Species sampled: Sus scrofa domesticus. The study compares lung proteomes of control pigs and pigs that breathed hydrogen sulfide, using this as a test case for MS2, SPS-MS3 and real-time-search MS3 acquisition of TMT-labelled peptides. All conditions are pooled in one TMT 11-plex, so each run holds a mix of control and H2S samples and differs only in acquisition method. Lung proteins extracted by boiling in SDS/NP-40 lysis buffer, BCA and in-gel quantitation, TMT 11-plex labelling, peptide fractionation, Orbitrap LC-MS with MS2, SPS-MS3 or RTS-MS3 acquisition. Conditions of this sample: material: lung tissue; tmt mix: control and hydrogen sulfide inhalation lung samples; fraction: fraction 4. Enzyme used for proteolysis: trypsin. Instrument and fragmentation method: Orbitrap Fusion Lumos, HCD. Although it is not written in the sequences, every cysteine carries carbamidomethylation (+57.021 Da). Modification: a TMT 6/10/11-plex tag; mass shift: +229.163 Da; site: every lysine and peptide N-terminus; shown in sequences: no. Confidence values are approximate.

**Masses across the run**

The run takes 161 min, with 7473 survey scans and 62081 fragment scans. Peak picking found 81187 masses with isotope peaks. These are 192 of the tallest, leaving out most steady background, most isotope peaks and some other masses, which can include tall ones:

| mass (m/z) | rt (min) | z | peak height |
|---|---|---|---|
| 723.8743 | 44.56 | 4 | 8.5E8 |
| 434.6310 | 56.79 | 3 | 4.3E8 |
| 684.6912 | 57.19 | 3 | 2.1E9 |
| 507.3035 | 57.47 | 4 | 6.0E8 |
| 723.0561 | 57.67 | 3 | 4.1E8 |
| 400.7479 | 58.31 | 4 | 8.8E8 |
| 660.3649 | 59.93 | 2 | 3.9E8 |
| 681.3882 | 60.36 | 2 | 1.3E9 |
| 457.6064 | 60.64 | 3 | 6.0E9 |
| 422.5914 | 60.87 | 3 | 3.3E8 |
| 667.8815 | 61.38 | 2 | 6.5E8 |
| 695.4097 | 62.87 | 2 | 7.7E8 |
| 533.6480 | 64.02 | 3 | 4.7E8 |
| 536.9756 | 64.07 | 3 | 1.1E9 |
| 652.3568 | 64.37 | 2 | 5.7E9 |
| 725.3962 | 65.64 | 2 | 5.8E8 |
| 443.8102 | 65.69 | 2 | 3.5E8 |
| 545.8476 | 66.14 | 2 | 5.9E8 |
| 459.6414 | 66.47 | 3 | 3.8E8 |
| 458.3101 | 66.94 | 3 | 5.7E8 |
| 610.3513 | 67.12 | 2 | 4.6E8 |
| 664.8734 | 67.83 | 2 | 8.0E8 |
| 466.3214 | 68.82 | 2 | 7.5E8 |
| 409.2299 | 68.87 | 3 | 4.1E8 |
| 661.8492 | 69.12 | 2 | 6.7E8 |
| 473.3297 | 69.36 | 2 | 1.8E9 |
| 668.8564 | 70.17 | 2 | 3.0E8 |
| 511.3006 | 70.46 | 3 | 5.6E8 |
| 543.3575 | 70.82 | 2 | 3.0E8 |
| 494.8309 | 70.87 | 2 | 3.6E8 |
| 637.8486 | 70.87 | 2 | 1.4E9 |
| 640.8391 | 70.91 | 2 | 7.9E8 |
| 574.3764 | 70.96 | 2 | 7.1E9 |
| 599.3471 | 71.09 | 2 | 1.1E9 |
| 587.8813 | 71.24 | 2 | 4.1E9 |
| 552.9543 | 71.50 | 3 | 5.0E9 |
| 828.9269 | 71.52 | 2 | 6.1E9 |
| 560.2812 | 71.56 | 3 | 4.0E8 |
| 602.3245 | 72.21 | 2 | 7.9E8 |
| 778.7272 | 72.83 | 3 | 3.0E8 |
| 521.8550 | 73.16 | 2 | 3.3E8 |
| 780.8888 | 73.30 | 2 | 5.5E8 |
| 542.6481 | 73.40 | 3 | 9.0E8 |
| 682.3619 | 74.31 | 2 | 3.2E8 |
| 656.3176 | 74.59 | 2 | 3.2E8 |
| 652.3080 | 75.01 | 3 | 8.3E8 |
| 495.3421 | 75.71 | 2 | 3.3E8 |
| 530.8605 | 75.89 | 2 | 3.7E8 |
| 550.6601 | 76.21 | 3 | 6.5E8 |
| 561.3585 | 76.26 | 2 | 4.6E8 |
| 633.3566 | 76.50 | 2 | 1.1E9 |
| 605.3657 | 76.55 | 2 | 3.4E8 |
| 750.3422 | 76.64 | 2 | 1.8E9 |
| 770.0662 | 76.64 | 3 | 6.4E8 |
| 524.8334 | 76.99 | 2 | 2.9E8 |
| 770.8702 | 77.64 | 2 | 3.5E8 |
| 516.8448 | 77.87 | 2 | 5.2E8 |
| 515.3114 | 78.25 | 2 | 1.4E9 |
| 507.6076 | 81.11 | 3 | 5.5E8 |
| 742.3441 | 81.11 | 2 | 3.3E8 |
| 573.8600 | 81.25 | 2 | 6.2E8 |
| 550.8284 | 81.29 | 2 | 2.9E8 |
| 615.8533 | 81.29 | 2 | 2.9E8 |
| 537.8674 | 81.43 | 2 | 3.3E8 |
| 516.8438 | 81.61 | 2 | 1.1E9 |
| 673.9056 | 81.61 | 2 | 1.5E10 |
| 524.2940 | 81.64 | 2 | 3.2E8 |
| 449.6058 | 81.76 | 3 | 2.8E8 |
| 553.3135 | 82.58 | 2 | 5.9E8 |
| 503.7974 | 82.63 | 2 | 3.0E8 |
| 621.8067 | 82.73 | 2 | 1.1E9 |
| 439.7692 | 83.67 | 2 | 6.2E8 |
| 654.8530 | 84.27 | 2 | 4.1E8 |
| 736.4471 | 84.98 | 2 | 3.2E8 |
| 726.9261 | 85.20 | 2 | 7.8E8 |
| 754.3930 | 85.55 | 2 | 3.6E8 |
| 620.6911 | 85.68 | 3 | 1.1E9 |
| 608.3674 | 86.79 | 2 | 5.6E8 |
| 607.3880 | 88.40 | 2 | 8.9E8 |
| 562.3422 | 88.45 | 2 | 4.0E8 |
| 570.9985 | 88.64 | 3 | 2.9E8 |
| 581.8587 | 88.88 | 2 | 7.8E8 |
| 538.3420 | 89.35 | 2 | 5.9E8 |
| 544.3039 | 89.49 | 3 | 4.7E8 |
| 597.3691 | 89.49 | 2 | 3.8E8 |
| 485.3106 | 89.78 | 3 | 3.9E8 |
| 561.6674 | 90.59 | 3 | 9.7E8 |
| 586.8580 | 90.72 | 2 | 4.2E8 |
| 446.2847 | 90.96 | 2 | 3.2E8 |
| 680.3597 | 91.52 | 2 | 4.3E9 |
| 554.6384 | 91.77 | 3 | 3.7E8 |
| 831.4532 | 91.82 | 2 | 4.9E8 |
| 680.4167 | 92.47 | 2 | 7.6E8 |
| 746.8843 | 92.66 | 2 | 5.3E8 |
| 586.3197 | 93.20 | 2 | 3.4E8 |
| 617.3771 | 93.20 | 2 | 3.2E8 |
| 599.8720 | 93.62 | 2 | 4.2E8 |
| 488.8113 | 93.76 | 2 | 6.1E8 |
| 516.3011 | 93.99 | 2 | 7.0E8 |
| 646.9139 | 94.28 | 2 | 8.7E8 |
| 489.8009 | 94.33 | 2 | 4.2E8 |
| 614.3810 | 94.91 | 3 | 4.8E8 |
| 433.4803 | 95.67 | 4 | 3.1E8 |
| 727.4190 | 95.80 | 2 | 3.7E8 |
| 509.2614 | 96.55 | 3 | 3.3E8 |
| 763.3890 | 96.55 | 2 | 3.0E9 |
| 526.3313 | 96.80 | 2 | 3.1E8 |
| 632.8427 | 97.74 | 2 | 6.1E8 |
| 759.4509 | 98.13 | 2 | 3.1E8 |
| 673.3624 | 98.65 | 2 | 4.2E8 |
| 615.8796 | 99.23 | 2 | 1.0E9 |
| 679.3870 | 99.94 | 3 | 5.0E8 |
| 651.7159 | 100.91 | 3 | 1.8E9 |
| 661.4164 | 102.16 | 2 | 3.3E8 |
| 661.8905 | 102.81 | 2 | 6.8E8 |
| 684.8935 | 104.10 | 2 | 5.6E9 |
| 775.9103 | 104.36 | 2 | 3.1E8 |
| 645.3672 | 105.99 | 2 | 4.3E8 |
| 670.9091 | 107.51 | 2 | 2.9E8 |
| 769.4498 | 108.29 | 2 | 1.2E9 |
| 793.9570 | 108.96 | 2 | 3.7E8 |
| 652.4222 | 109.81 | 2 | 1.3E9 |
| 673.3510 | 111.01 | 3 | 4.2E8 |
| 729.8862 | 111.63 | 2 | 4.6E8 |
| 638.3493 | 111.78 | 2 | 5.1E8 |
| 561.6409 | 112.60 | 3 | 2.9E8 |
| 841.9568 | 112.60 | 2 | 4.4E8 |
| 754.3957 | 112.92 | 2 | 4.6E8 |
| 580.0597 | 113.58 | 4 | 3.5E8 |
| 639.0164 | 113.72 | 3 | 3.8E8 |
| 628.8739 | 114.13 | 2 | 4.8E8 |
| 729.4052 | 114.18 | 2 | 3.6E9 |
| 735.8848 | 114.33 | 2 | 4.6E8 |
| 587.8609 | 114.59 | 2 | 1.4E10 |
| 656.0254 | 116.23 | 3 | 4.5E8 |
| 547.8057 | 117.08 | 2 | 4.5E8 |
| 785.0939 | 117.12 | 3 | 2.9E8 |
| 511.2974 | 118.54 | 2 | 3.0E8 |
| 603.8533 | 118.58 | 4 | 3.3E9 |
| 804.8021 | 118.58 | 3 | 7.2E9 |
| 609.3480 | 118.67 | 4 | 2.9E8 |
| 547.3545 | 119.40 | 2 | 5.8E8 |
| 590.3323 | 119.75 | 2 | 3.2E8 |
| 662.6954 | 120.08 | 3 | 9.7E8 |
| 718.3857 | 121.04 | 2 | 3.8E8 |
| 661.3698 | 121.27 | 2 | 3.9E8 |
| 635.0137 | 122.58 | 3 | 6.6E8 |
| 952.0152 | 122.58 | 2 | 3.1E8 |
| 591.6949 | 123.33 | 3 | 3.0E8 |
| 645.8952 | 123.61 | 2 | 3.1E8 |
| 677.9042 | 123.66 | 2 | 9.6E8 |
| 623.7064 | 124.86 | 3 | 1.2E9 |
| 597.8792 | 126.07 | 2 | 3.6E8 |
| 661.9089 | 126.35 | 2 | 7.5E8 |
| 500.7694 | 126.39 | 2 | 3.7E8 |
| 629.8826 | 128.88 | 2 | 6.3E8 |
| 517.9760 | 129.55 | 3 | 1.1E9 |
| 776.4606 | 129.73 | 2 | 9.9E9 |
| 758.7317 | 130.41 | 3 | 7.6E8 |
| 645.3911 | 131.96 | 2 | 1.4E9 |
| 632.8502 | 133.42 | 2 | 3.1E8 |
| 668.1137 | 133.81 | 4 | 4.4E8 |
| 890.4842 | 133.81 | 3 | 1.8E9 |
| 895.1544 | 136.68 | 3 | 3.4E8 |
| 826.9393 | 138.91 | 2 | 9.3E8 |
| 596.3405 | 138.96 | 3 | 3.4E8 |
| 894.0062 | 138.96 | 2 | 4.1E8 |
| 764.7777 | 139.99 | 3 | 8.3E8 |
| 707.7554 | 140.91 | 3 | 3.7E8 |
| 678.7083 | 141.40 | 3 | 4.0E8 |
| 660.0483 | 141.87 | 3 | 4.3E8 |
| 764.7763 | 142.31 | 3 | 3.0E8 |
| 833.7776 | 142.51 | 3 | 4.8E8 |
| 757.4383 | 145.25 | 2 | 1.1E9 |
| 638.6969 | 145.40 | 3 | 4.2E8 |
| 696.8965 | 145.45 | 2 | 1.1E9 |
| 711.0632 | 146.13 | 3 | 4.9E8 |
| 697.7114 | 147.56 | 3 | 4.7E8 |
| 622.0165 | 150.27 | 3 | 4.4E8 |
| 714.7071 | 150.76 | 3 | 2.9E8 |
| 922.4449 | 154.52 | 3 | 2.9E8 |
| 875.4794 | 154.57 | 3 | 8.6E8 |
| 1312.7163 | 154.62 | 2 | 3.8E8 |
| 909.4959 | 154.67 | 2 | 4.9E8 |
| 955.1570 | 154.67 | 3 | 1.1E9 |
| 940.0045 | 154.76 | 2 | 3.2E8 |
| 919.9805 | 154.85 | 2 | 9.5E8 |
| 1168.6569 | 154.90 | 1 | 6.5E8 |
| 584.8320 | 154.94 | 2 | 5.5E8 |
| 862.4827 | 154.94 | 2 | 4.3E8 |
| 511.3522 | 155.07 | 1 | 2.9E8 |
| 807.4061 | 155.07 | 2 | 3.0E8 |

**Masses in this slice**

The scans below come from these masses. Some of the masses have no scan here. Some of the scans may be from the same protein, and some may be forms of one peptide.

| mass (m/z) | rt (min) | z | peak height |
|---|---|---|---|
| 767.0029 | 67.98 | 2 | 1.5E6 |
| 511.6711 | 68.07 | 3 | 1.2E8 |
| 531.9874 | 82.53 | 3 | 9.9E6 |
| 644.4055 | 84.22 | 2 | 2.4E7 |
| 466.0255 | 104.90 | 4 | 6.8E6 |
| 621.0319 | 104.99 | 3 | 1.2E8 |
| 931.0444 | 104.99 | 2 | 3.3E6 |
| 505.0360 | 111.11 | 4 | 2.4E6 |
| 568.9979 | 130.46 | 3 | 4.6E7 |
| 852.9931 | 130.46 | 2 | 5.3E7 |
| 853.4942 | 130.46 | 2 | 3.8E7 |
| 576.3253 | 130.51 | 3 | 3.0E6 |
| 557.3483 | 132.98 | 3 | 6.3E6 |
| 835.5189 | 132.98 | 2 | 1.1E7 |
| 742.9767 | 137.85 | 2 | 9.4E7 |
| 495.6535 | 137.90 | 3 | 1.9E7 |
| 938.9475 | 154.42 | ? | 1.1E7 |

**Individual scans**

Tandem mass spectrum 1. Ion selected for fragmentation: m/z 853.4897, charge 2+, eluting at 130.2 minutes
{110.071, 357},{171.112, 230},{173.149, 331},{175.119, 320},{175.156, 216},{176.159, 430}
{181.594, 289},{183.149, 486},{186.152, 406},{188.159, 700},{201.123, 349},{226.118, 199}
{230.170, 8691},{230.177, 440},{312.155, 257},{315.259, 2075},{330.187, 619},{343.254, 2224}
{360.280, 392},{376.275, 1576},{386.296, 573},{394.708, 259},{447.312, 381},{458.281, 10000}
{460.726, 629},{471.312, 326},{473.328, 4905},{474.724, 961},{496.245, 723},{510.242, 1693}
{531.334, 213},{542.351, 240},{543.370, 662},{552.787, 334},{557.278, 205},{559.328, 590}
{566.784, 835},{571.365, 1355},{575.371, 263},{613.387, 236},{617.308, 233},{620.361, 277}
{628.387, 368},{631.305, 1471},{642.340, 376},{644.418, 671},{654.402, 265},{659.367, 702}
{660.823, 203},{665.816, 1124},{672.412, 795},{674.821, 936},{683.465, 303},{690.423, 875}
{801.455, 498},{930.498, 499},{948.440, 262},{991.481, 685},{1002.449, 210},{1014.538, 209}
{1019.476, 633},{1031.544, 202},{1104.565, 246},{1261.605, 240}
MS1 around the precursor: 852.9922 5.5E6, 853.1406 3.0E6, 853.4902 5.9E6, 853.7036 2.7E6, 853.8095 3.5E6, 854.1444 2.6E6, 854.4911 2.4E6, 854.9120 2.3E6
Candidate peptides:
1. LDTLEETVQAK selected as M+1 (confidence 90%)
Source protein: Coronin (A0A4X1U2N8)
Matched peaks: 230.170 is cleaved tag; 315.259 is a1; 343.254 is b1; 376.275 is y1; 447.312 is y2; 458.281 is b2; 531.334 is a3; 559.328 is b3; 575.371 is y3; 644.418 is a4; 654.402 is b4-H2O; 672.412 is b4; 801.455 is b5; 930.498 is b6; 1031.544 is b7

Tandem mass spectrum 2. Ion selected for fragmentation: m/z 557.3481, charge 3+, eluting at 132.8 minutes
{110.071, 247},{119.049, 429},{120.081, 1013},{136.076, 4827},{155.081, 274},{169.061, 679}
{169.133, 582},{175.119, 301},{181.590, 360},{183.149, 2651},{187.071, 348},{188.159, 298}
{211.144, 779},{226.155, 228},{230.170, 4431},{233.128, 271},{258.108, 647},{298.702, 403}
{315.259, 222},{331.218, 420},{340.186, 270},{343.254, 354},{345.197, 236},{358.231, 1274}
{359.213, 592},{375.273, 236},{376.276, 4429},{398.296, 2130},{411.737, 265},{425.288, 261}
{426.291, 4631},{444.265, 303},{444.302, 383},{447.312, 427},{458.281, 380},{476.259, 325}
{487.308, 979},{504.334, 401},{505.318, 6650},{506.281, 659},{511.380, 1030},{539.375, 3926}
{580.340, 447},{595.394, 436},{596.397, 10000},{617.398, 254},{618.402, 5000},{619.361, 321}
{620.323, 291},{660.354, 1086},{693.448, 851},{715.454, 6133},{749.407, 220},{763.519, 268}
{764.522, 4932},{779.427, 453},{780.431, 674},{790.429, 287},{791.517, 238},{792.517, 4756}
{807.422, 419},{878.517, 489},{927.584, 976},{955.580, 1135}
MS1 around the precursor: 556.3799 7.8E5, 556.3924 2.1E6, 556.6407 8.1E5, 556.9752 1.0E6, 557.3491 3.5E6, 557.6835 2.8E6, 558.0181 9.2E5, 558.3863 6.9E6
Candidate peptides:
1. PVIGPVYPLEK (confidence 99%)
Source protein: Quinone oxidoreductase (CRYZ, Q0MVN8)
Matched peaks: 136.076 is immonium Y; 155.081 is internal GP; 183.149 is internal PL-CO; 211.144 is internal PL; 230.170 is cleaved tag; 340.186 is internal PLE; 358.231 is y4^2+; 376.276 is y1; 398.296 is a2; 426.291 is b2; 487.308 is y2-H2O; 505.318 is y2; 511.380 is a3; 539.375 is b3; 596.397 is b4; 618.402 is y3; 693.448 is b5; 715.454 is y4; 764.522 is a6; 792.517 is b6; 878.517 is y5; 927.584 is a7; 955.580 is b7

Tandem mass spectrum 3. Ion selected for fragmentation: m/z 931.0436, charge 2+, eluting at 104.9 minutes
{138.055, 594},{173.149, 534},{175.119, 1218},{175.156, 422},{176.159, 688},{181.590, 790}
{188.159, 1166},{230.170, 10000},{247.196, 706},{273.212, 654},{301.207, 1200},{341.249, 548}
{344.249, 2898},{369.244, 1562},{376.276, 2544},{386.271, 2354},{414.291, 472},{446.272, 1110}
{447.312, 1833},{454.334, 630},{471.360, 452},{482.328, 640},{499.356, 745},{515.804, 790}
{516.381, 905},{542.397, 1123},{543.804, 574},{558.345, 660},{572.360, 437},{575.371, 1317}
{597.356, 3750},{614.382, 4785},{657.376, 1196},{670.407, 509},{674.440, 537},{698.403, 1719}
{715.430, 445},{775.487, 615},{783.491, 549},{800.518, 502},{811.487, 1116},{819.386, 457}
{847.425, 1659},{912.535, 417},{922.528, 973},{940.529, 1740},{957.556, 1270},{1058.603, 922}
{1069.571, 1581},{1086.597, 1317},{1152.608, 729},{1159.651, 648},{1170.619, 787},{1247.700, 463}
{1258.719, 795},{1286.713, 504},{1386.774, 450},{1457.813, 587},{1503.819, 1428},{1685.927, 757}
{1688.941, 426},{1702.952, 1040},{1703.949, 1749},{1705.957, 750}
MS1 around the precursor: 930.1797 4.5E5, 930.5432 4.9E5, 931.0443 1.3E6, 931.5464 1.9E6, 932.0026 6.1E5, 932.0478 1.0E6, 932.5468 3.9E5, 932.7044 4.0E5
Candidate peptides:
1. RLDTLEETVQAK (confidence 99%)
Source protein: Coronin (A0A4X1U2N8)
Matched peaks: 230.170 is cleaved tag; 376.276 is y1; 386.271 is b1; 447.312 is y2; 471.360 is a2; 482.328 is b2-NH3; 499.356 is b2; 543.804 is b7^2+; 558.345 is y3-NH3; 575.371 is y3; 597.356 is b3-NH3; 614.382 is b3; 674.440 is y4; 698.403 is b4-NH3; 715.430 is b4; 775.487 is y5; 811.487 is b5-NH3; 922.528 is precursor-NH3^2+; 940.529 is b6-NH3; 957.556 is b6; 1058.603 is a7; 1069.571 is b7-NH3; 1086.597 is b7; 1170.619 is b8-NH3; 1247.700 is y9; 1258.719 is a9; 1286.713 is b9; 1457.813 is y11-H2O

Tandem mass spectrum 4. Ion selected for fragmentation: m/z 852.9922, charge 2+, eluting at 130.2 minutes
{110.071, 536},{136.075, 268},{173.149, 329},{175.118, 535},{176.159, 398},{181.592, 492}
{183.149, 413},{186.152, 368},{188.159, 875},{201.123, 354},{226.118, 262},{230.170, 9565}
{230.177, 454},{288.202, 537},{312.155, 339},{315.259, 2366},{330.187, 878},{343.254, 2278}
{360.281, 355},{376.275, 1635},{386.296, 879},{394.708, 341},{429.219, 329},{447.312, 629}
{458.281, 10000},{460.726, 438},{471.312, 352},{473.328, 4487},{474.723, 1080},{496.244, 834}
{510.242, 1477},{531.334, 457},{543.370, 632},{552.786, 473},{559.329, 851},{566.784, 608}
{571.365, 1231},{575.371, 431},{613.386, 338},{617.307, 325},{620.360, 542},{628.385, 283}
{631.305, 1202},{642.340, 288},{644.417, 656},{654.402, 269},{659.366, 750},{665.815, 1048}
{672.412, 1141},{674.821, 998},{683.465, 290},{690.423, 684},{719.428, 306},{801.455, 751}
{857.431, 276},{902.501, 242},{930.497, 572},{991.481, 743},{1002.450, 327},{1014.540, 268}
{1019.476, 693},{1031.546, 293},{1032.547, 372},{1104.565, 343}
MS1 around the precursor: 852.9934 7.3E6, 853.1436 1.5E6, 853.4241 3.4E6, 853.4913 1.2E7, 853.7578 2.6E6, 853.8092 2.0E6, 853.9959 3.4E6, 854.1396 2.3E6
Against scan 3, this peptide measures about 156.10 Da lighter. The peaks in common include scan 3's y1, y2 and y3. Moved by the same mass: scan 3's b2 to 343.254 (b1 here), b3 to 458.281 (b2 here), b4 to 559.329 (b3 here), b6 to 801.455 (b5 here), b7 to 930.497 (b6 here).
Candidate peptides:
1. LDTLEETVQAK (confidence 99%)
Source protein: Coronin (A0A4X1U2N8)
Matched peaks: 230.170 is cleaved tag; 315.259 is a1; 343.254 is b1; 376.275 is y1; 447.312 is y2; 458.281 is b2; 531.334 is a3; 559.329 is b3; 575.371 is y3; 644.417 is a4; 654.402 is b4-H2O; 672.412 is b4; 801.455 is b5; 902.501 is a6; 930.497 is b6; 1031.546 is b7; 1032.547 is b7 iso1

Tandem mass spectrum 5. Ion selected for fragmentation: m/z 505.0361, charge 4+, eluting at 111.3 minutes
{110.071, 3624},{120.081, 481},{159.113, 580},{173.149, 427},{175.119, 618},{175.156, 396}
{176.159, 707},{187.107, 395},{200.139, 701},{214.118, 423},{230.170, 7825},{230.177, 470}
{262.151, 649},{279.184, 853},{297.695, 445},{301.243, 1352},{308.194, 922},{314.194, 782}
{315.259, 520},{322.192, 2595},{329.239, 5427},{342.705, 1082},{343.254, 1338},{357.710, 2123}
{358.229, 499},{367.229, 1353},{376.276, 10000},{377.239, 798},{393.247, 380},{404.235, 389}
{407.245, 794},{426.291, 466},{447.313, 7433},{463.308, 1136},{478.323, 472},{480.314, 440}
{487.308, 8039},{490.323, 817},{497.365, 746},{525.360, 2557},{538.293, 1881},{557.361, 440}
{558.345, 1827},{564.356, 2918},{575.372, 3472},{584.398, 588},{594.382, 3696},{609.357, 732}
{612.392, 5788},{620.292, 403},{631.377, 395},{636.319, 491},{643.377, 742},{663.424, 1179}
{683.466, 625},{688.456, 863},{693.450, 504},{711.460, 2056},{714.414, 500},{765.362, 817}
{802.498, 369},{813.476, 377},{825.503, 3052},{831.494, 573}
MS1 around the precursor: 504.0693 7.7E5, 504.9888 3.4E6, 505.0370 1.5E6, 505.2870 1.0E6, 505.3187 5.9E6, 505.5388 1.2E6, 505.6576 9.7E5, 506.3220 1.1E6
Candidate peptides:
1. LYHAVFDAAHVTSK (confidence 99%)
Source protein: Tumor protein p53-inducible protein 11 (TP53I11, A0A8D0QQJ1)
Matched peaks: 110.071 is immonium H; 120.081 is immonium F; 230.170 is cleaved tag; 315.259 is a1; 322.192 is b3^2+; 343.254 is b1; 357.710 is b4^2+; 376.276 is y1; 407.245 is b5^2+; 463.308 is y2; 478.323 is a2; 538.293 is b7^2+; 564.356 is y3; 643.377 is b3; 663.424 is y4; 714.414 is b4; 813.476 is b5

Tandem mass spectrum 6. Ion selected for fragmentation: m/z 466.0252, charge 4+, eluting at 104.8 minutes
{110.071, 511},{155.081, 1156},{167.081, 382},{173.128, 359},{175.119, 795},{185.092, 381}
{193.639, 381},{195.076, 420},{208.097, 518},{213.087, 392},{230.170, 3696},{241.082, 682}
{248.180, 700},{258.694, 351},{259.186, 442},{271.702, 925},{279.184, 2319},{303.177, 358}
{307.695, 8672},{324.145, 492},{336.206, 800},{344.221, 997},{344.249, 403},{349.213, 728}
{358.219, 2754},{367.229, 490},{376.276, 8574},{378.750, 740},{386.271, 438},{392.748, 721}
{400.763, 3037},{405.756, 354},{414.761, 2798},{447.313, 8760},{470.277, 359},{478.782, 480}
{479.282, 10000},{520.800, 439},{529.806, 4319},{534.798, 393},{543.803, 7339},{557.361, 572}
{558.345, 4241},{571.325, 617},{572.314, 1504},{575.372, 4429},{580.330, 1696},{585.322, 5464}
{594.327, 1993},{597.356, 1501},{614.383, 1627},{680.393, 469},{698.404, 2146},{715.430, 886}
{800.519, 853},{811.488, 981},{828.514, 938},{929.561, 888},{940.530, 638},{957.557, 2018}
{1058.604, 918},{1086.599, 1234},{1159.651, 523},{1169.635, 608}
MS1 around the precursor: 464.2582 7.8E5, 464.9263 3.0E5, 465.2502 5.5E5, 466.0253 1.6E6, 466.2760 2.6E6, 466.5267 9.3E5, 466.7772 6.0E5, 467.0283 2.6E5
Same neutral mass as scan 3, in a different charge state and at about the same time. The peaks in common include scan 3's b3, b4, b6, b7, b7^2+, y1, y2 and y3.
Candidate peptides:
1. RLDTLEETVQAK (confidence 99%)
Source protein: Coronin (A0A4X1U2N8)
Matched peaks: 193.639 is b1^2+; 230.170 is cleaved tag; 307.695 is b3^2+; 349.213 is b4-H2O^2+; 358.219 is b4^2+; 376.276 is y1; 386.271 is b1; 405.756 is b5-H2O^2+; 414.761 is b5^2+; 447.313 is y2; 470.277 is b6-H2O^2+; 479.282 is b6^2+; 534.798 is b7-H2O^2+; 543.803 is b7^2+; 557.361 is y3-H2O; 558.345 is y3-NH3; 575.372 is y3; 585.322 is b8-H2O^2+; 594.327 is b8^2+; 597.356 is b3-NH3; 614.383 is b3; 698.404 is b4-NH3; 715.430 is b4; 800.519 is a5; 811.488 is b5-NH3; 828.514 is b5; 929.561 is a6; 940.530 is b6-NH3; 957.557 is b6; 1058.604 is a7; 1086.599 is b7; 1169.635 is b8-H2O

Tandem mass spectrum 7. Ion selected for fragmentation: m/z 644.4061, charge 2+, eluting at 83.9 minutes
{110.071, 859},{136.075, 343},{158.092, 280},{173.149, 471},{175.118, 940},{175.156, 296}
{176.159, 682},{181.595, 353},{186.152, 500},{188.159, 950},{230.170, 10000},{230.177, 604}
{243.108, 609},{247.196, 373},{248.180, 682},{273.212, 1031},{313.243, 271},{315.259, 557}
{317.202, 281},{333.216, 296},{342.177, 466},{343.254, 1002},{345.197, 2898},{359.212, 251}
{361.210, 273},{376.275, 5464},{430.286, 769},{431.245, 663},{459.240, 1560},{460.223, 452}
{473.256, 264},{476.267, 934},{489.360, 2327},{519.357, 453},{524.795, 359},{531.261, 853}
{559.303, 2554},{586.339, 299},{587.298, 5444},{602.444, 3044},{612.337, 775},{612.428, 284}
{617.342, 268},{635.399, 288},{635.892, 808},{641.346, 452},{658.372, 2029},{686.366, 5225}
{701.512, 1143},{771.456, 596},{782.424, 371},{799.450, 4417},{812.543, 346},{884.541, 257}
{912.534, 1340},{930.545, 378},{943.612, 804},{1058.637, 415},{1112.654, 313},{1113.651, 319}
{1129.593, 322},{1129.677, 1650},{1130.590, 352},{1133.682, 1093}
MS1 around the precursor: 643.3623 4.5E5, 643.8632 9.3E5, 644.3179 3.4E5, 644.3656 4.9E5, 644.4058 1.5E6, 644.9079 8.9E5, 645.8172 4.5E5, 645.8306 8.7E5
Candidate peptides:
1. DNQVLIK (confidence 99%)
Source protein: Quinone oxidoreductase (CRYZ, Q0MVN8)
Matched peaks: 230.170 is cleaved tag; 243.108 is internal NQ; 317.202 is a1; 342.177 is internal NQV; 345.197 is b1; 376.275 is y1; 431.245 is a2; 459.240 is b2; 489.360 is y2; 559.303 is a3; 587.298 is b3; 602.444 is y3; 635.399 is precursor-H2O^2+; 635.892 is precursor-NH3^2+; 658.372 is a4; 686.366 is b4; 701.512 is y4; 771.456 is a5; 782.424 is b5-NH3; 799.450 is b5; 812.543 is y5-NH3; 884.541 is a6; 912.534 is b6; 943.612 is y6

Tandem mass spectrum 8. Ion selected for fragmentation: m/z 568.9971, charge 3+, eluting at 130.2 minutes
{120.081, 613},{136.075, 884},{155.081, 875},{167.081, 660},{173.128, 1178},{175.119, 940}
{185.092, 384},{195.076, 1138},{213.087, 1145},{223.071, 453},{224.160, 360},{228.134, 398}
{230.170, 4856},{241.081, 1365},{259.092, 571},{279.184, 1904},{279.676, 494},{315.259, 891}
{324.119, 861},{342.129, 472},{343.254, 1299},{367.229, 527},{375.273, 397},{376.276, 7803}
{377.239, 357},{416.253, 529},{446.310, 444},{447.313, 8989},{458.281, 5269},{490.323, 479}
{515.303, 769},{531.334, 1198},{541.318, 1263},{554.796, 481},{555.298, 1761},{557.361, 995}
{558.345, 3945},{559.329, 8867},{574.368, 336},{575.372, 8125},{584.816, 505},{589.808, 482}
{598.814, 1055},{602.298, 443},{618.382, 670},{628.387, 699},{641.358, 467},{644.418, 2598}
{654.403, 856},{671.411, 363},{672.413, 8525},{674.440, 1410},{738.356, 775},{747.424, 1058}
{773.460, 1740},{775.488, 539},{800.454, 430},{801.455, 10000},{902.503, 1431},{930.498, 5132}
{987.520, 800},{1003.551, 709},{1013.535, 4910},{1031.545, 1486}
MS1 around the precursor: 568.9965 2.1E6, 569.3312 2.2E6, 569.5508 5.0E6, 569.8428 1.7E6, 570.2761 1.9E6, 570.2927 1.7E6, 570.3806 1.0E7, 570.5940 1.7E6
Same neutral mass as scan 4, in a different charge state and at about the same time. Shared peaks include scan 4's b3, b4, b5, b6, b7, y1, y2 and y3.
Candidate peptides:
1. LDTLEETVQAK (confidence 99%)
Source protein: Coronin (A0A4X1U2N8)
Matched peaks: 224.160 is y2^2+; 228.134 is internal VQ; 230.170 is cleaved tag; 241.081 is internal EE-H2O; 259.092 is internal EE; 279.676 is y3-NH3^2+; 315.259 is a1; 343.254 is b1; 376.276 is y1; 447.313 is y2; 458.281 is b2; 531.334 is a3; 541.318 is b3-H2O; 557.361 is y3-H2O; 558.345 is y3-NH3; 559.329 is b3; 575.372 is y3; 644.418 is a4; 654.403 is b4-H2O; 672.413 is b4; 674.440 is y4; 773.460 is a5; 775.488 is y5; 801.455 is b5; 902.503 is a6; 930.498 is b6; 1003.551 is a7; 1013.535 is b7-H2O; 1031.545 is b7

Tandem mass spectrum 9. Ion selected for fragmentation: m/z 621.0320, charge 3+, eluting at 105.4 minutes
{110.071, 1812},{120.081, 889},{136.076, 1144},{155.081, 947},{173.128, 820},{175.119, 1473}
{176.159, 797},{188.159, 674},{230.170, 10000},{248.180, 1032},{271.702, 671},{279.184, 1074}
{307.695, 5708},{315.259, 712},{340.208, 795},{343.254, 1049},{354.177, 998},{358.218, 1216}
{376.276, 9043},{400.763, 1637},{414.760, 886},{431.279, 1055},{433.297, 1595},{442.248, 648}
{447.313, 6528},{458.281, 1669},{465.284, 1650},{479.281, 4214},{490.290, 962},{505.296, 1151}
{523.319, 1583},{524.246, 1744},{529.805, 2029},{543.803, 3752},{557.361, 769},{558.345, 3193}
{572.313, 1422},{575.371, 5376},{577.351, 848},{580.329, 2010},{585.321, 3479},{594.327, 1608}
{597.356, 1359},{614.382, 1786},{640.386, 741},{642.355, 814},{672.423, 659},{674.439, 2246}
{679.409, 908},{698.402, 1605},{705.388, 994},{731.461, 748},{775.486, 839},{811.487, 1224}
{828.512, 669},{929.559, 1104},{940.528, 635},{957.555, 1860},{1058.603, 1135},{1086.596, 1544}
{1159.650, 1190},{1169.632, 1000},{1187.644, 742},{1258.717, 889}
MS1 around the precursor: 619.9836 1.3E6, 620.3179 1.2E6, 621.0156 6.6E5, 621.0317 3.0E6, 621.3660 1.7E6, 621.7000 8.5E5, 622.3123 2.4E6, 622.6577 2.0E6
Same neutral mass as scan 3, at another charge. The peaks in common include scan 3's b6, b7, b7^2+, y1, y2, y3, y4 and y5.
Candidate peptides:
1. RLDTLEETVQAK (confidence 99%)
Source protein: Coronin (A0A4X1U2N8)
Matched peaks: 230.170 is cleaved tag; 307.695 is b3^2+; 358.218 is b4^2+; 376.276 is y1; 414.760 is b5^2+; 447.313 is y2; 479.281 is b6^2+; 543.803 is b7^2+; 557.361 is y3-H2O; 558.345 is y3-NH3; 575.371 is y3; 585.321 is b8-H2O^2+; 594.327 is b8^2+; 597.356 is b3-NH3; 614.382 is b3; 674.439 is y4; 698.402 is b4-NH3; 775.486 is y5; 811.487 is b5-NH3; 828.512 is b5; 929.559 is a6; 940.528 is b6-NH3; 957.555 is b6; 1058.603 is a7; 1086.596 is b7; 1159.650 is a8; 1169.632 is b8-H2O; 1187.644 is b8

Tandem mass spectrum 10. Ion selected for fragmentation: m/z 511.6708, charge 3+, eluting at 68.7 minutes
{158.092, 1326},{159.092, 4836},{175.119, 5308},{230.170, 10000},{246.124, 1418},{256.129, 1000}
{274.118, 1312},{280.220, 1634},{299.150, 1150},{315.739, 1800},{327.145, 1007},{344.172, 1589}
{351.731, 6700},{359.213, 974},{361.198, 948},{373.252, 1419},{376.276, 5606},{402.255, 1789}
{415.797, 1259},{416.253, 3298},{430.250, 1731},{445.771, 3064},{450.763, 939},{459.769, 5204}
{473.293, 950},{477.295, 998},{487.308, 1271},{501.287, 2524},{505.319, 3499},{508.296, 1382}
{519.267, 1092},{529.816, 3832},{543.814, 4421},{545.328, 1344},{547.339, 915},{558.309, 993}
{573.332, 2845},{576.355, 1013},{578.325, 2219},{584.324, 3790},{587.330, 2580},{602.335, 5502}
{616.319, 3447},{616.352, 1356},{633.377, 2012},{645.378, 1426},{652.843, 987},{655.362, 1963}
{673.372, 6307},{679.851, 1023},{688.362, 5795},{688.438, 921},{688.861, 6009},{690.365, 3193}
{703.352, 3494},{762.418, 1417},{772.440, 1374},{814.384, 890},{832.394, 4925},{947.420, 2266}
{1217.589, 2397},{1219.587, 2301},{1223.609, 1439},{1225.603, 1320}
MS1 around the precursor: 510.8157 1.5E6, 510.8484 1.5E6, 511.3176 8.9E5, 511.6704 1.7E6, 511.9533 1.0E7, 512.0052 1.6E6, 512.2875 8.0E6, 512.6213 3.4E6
Candidate peptides:
1. KGTIVAEK (confidence 90%)
Source protein: Coronin (A0A4X1U2N8)
Matched peaks: 230.170 is cleaved tag; 373.252 is b3^2+; 376.276 is y1; 487.308 is y2-H2O; 505.319 is y2; 576.355 is y3
Probable second peptide in the scan: KDESPASWR [z=3] - 175.119 is y1; 361.198 is y2; 519.267 is y4; 616.319 is y5; 703.352 is y6; 832.394 is y7; 947.420 is y8

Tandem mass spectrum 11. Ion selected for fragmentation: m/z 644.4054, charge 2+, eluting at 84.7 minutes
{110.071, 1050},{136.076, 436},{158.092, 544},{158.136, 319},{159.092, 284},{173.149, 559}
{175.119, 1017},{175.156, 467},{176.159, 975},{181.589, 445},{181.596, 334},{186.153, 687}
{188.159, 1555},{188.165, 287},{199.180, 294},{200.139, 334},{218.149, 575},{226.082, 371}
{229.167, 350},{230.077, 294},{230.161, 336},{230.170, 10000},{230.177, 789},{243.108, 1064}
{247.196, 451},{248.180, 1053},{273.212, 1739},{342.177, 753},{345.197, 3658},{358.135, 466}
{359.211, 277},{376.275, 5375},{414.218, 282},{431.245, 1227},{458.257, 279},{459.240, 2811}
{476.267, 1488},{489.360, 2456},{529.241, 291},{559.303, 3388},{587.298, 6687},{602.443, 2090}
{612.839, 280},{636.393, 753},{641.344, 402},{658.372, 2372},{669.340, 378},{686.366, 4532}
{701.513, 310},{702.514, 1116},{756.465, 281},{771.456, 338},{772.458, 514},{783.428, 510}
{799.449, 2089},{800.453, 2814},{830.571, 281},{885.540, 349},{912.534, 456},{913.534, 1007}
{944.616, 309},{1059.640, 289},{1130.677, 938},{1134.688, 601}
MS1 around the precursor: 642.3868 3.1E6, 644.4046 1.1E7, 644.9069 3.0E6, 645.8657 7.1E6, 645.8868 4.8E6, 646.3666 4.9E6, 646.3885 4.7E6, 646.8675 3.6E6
The same precursor as scan 7. Recurring here: scan 7's b3, b4, b5, b6, y1, y2, y3 and y4.
Candidate peptides:
1. DNQVLIK (confidence 99%)
Source protein: Quinone oxidoreductase (CRYZ, Q0MVN8)
Matched peaks: 230.170 is cleaved tag; 243.108 is internal NQ; 342.177 is internal NQV; 345.197 is b1; 376.275 is y1; 431.245 is a2; 459.240 is b2; 489.360 is y2; 559.303 is a3; 587.298 is b3; 602.443 is y3; 658.372 is a4; 669.340 is b4-NH3; 686.366 is b4; 701.513 is y4; 771.456 is a5; 799.449 is b5; 912.534 is b6

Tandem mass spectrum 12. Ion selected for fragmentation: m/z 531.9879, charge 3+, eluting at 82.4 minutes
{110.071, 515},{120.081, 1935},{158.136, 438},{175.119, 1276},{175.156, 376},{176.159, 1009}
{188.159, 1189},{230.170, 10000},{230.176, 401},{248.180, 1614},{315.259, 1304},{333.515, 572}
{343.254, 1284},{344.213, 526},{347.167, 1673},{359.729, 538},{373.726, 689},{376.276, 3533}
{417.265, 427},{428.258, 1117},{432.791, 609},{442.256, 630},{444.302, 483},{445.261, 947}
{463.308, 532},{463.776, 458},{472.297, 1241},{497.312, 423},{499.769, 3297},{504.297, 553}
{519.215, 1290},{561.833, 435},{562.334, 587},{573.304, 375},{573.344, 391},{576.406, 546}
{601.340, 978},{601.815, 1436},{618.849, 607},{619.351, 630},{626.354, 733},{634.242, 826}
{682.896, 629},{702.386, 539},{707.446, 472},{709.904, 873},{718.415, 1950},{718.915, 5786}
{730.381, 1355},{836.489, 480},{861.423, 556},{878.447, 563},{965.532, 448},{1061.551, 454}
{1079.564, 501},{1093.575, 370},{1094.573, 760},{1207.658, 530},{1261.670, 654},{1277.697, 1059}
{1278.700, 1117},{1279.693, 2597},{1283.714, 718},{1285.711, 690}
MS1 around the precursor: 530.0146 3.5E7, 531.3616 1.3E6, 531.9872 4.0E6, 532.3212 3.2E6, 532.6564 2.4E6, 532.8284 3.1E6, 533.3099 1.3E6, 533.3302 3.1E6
Candidate peptides:
1. LEEEMKK (confidence 65%)
2. IEEEMKK (confidence 30%)
Source protein: Coronin (A0A4X1U2N8)
Matched peaks (best match): 230.170 is cleaved tag; 315.259 is a1; 343.254 is b1; 376.276 is y1; 432.791 is y3^2+; 444.302 is a2; 472.297 is b2; 497.312 is y4^2+; 561.833 is y5^2+; 562.334 is y5^2+ iso1; 573.344 is a3; 601.340 is b3; 626.354 is y6^2+; 702.386 is a4; 730.381 is b4; 861.423 is b5

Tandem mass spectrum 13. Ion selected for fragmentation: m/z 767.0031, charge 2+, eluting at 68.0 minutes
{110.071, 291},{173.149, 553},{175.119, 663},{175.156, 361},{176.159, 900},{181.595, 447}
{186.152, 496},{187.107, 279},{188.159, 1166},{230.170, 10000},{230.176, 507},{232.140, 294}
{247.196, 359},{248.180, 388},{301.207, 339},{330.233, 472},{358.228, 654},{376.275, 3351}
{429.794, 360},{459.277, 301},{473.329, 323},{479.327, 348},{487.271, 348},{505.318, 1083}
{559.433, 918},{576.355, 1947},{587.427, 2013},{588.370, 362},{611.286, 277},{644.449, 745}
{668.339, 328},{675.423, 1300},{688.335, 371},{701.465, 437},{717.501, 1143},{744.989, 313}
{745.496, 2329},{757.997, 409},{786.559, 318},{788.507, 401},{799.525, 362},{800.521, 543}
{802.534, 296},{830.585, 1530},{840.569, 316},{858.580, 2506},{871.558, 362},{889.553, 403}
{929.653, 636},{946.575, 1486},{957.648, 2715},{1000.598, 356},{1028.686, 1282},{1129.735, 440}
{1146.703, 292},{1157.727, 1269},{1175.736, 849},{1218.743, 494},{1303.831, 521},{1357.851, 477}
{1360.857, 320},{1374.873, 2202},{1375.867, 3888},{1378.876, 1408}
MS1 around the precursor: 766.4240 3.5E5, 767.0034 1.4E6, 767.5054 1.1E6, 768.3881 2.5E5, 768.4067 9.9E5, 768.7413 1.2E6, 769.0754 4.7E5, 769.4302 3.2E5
Same neutral mass as scan 10, in a different charge state. The peaks in common include that scan's y1, y2 and y3.
Candidate peptides:
1. KGTIVAEK (confidence 99%)
Source protein: Coronin (A0A4X1U2N8)
Matched peaks: 230.170 is cleaved tag; 376.275 is y1; 429.794 is b4^2+; 479.327 is b5^2+; 505.318 is y2; 559.433 is a1; 576.355 is y3; 587.427 is b1; 644.449 is b2; 675.423 is y4; 717.501 is a3; 745.496 is b3; 757.997 is precursor-H2O^2+; 788.507 is y5; 830.585 is a4; 840.569 is b4-H2O; 858.580 is b4; 889.553 is y6; 929.653 is a5; 946.575 is y7; 957.648 is b5; 1028.686 is b6; 1129.735 is a7; 1157.727 is b7

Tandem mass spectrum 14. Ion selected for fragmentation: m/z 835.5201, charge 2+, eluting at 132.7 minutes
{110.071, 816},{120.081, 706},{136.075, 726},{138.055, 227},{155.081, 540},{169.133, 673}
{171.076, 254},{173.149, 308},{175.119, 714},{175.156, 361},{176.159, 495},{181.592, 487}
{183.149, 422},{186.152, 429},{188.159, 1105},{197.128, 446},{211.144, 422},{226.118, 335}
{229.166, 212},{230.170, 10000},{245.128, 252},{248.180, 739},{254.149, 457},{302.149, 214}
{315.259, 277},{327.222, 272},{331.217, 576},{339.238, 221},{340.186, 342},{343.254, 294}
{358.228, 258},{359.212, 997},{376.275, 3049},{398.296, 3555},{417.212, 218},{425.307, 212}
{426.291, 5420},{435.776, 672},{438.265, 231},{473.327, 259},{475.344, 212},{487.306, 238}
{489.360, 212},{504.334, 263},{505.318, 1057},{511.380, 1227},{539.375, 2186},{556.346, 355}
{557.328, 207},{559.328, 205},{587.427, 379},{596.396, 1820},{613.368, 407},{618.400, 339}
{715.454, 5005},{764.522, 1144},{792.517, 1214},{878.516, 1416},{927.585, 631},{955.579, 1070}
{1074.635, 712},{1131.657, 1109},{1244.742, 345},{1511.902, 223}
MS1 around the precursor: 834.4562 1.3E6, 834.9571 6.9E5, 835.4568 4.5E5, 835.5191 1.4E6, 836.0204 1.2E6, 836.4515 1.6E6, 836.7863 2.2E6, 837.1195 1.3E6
The same neutral mass as scan 2, in a different charge state and at about the same time. Recurring here: scan 2's b4, b6, b7, y1, y2, y3, y4 and y5.
Candidate peptides:
1. PVIGPVYPLEK (confidence 99%)
Source protein: Quinone oxidoreductase (CRYZ, Q0MVN8)
Matched peaks: 136.075 is immonium Y; 155.081 is internal GP; 169.133 is internal PV-CO; 183.149 is internal PL-CO; 197.128 is internal PV; 211.144 is internal PL; 230.170 is cleaved tag; 254.149 is internal GPV; 327.222 is b1; 340.186 is internal PLE; 376.275 is y1; 398.296 is a2; 417.212 is internal GPVY; 426.291 is b2; 487.306 is y2-H2O; 505.318 is y2; 511.380 is a3; 539.375 is b3; 557.328 is y8-H2O^2+; 596.396 is b4; 618.400 is y3; 715.454 is y4; 764.522 is a6; 792.517 is b6; 878.516 is y5; 927.585 is a7; 955.579 is b7; 1074.635 is y7; 1131.657 is y8; 1244.742 is y9

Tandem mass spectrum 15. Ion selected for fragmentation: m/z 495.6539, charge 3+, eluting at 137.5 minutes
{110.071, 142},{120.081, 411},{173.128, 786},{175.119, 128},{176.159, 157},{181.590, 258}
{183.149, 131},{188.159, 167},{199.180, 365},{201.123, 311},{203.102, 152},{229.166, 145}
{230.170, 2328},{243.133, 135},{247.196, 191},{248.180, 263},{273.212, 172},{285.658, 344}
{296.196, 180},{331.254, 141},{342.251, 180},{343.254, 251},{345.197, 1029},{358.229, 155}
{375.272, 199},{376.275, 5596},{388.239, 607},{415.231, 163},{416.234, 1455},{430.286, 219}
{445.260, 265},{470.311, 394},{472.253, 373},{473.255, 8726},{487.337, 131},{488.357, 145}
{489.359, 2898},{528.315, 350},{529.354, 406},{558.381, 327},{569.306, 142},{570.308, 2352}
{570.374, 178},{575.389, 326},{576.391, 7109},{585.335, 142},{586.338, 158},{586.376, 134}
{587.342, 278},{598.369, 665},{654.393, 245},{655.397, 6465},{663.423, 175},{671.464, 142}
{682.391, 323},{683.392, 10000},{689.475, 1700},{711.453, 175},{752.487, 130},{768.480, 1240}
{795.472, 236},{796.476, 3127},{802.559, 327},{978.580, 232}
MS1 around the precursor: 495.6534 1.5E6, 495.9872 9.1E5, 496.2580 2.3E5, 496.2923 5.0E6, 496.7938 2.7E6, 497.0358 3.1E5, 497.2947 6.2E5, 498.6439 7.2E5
Candidate peptides:
1. DAGPLLISLK (confidence 99%)
Source protein: Coronin (A0A4X1U2N8)
Matched peaks: 173.128 is internal IS-CO; 201.123 is internal IS; 230.170 is cleaved tag; 345.197 is b1; 376.275 is y1; 388.239 is a2; 416.234 is b2; 445.260 is a3; 473.255 is b3; 489.359 is y2; 558.381 is y3-H2O; 570.308 is b4; 576.391 is y3; 655.397 is a5; 671.464 is y4-H2O; 683.392 is b5; 689.475 is y4; 768.480 is a6; 796.476 is b6; 802.559 is y5; 978.580 is b8-H2O

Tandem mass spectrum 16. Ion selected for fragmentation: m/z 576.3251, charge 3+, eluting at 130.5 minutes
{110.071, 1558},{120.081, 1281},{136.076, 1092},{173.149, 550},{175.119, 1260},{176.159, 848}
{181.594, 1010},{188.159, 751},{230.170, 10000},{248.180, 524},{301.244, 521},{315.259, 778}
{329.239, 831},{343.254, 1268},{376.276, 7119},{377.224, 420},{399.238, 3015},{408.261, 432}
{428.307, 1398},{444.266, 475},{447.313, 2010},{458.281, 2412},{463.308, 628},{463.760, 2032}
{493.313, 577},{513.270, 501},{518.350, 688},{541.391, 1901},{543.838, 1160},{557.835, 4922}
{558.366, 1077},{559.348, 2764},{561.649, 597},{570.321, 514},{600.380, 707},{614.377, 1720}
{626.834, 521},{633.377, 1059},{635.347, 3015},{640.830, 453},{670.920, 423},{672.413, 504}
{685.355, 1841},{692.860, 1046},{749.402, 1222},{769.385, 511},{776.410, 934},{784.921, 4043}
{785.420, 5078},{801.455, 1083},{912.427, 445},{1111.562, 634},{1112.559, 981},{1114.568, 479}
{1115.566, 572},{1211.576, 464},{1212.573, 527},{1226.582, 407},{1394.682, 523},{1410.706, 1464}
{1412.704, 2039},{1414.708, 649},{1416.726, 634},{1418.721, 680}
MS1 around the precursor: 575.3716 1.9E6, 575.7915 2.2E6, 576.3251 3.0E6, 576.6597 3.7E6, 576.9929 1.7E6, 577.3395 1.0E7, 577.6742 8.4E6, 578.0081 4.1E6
Relative to scan 4, this peptide measures about 21.98 Da heavier. The peaks in common include that scan's b1, b2, b4, b5, y1 and y2.
Candidate peptides:
1. LDTLEETVQAK + a sodium ion in place of a proton (+21.982 Da) (site open) (confidence 90%)
Source protein: Coronin (A0A4X1U2N8)
Matched peaks: 230.170 is cleaved tag; 315.259 is a1; 343.254 is b1; 376.276 is y1; 447.313 is y2; 458.281 is b2; 463.760 is y6^2+; 570.321 is precursor-H2O^3+; 626.834 is y9-NH3^2+; 635.347 is y9^2+; 672.413 is b4; 692.860 is y10^2+; 801.455 is b5

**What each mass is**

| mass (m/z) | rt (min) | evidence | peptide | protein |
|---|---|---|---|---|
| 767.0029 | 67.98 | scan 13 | KGTIVAEK | Coronin (A0A4X1U2N8) |
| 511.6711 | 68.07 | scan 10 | KGTIVAEK | Coronin (A0A4X1U2N8) |
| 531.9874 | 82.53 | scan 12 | LEEEMKK (I or L uncertain) | Coronin (A0A4X1U2N8) |
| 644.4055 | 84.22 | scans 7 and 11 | DNQVLIK | CRYZ |
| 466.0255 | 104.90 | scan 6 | RLDTLEETVQAK | Coronin (A0A4X1U2N8) |
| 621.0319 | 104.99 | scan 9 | RLDTLEETVQAK | Coronin (A0A4X1U2N8) |
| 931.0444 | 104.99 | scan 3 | RLDTLEETVQAK | Coronin (A0A4X1U2N8) |
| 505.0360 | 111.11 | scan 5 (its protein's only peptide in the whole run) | LYHAVFDAAHVTSK | TP53I11 (rests on one peptide) |
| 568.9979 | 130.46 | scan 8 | LDTLEETVQAK | Coronin (A0A4X1U2N8) |
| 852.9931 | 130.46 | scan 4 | LDTLEETVQAK | Coronin (A0A4X1U2N8) |
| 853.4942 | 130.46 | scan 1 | LDTLEETVQAK selected as M+1 | Coronin (A0A4X1U2N8) |
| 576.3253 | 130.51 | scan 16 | LDTLEETVQAK and a sodium ion in place of a proton (+21.982 Da), position not fixed by the fragments | Coronin (A0A4X1U2N8) |
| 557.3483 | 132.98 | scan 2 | PVIGPVYPLEK | CRYZ |
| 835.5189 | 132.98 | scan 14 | PVIGPVYPLEK | CRYZ |
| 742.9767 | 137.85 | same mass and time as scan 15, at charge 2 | DAGPLLISLK | Coronin (A0A4X1U2N8) |
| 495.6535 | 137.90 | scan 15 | DAGPLLISLK | Coronin (A0A4X1U2N8) |
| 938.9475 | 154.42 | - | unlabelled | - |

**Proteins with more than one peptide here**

- Scans 1, 3, 4, 6, 8, 9, 10, 12, 13, 15 and 16: 5 peptides of Coronin (A0A4X1U2N8). These scans cover residues 257-264, 434-443, 483-489 and 500-511 of its 511 residues.
- Scans 2, 7, 11 and 14: 2 peptides of Quinone oxidoreductase (CRYZ, Q0MVN8). These scans cover residues 35-41 and 297-307 of its 329 residues.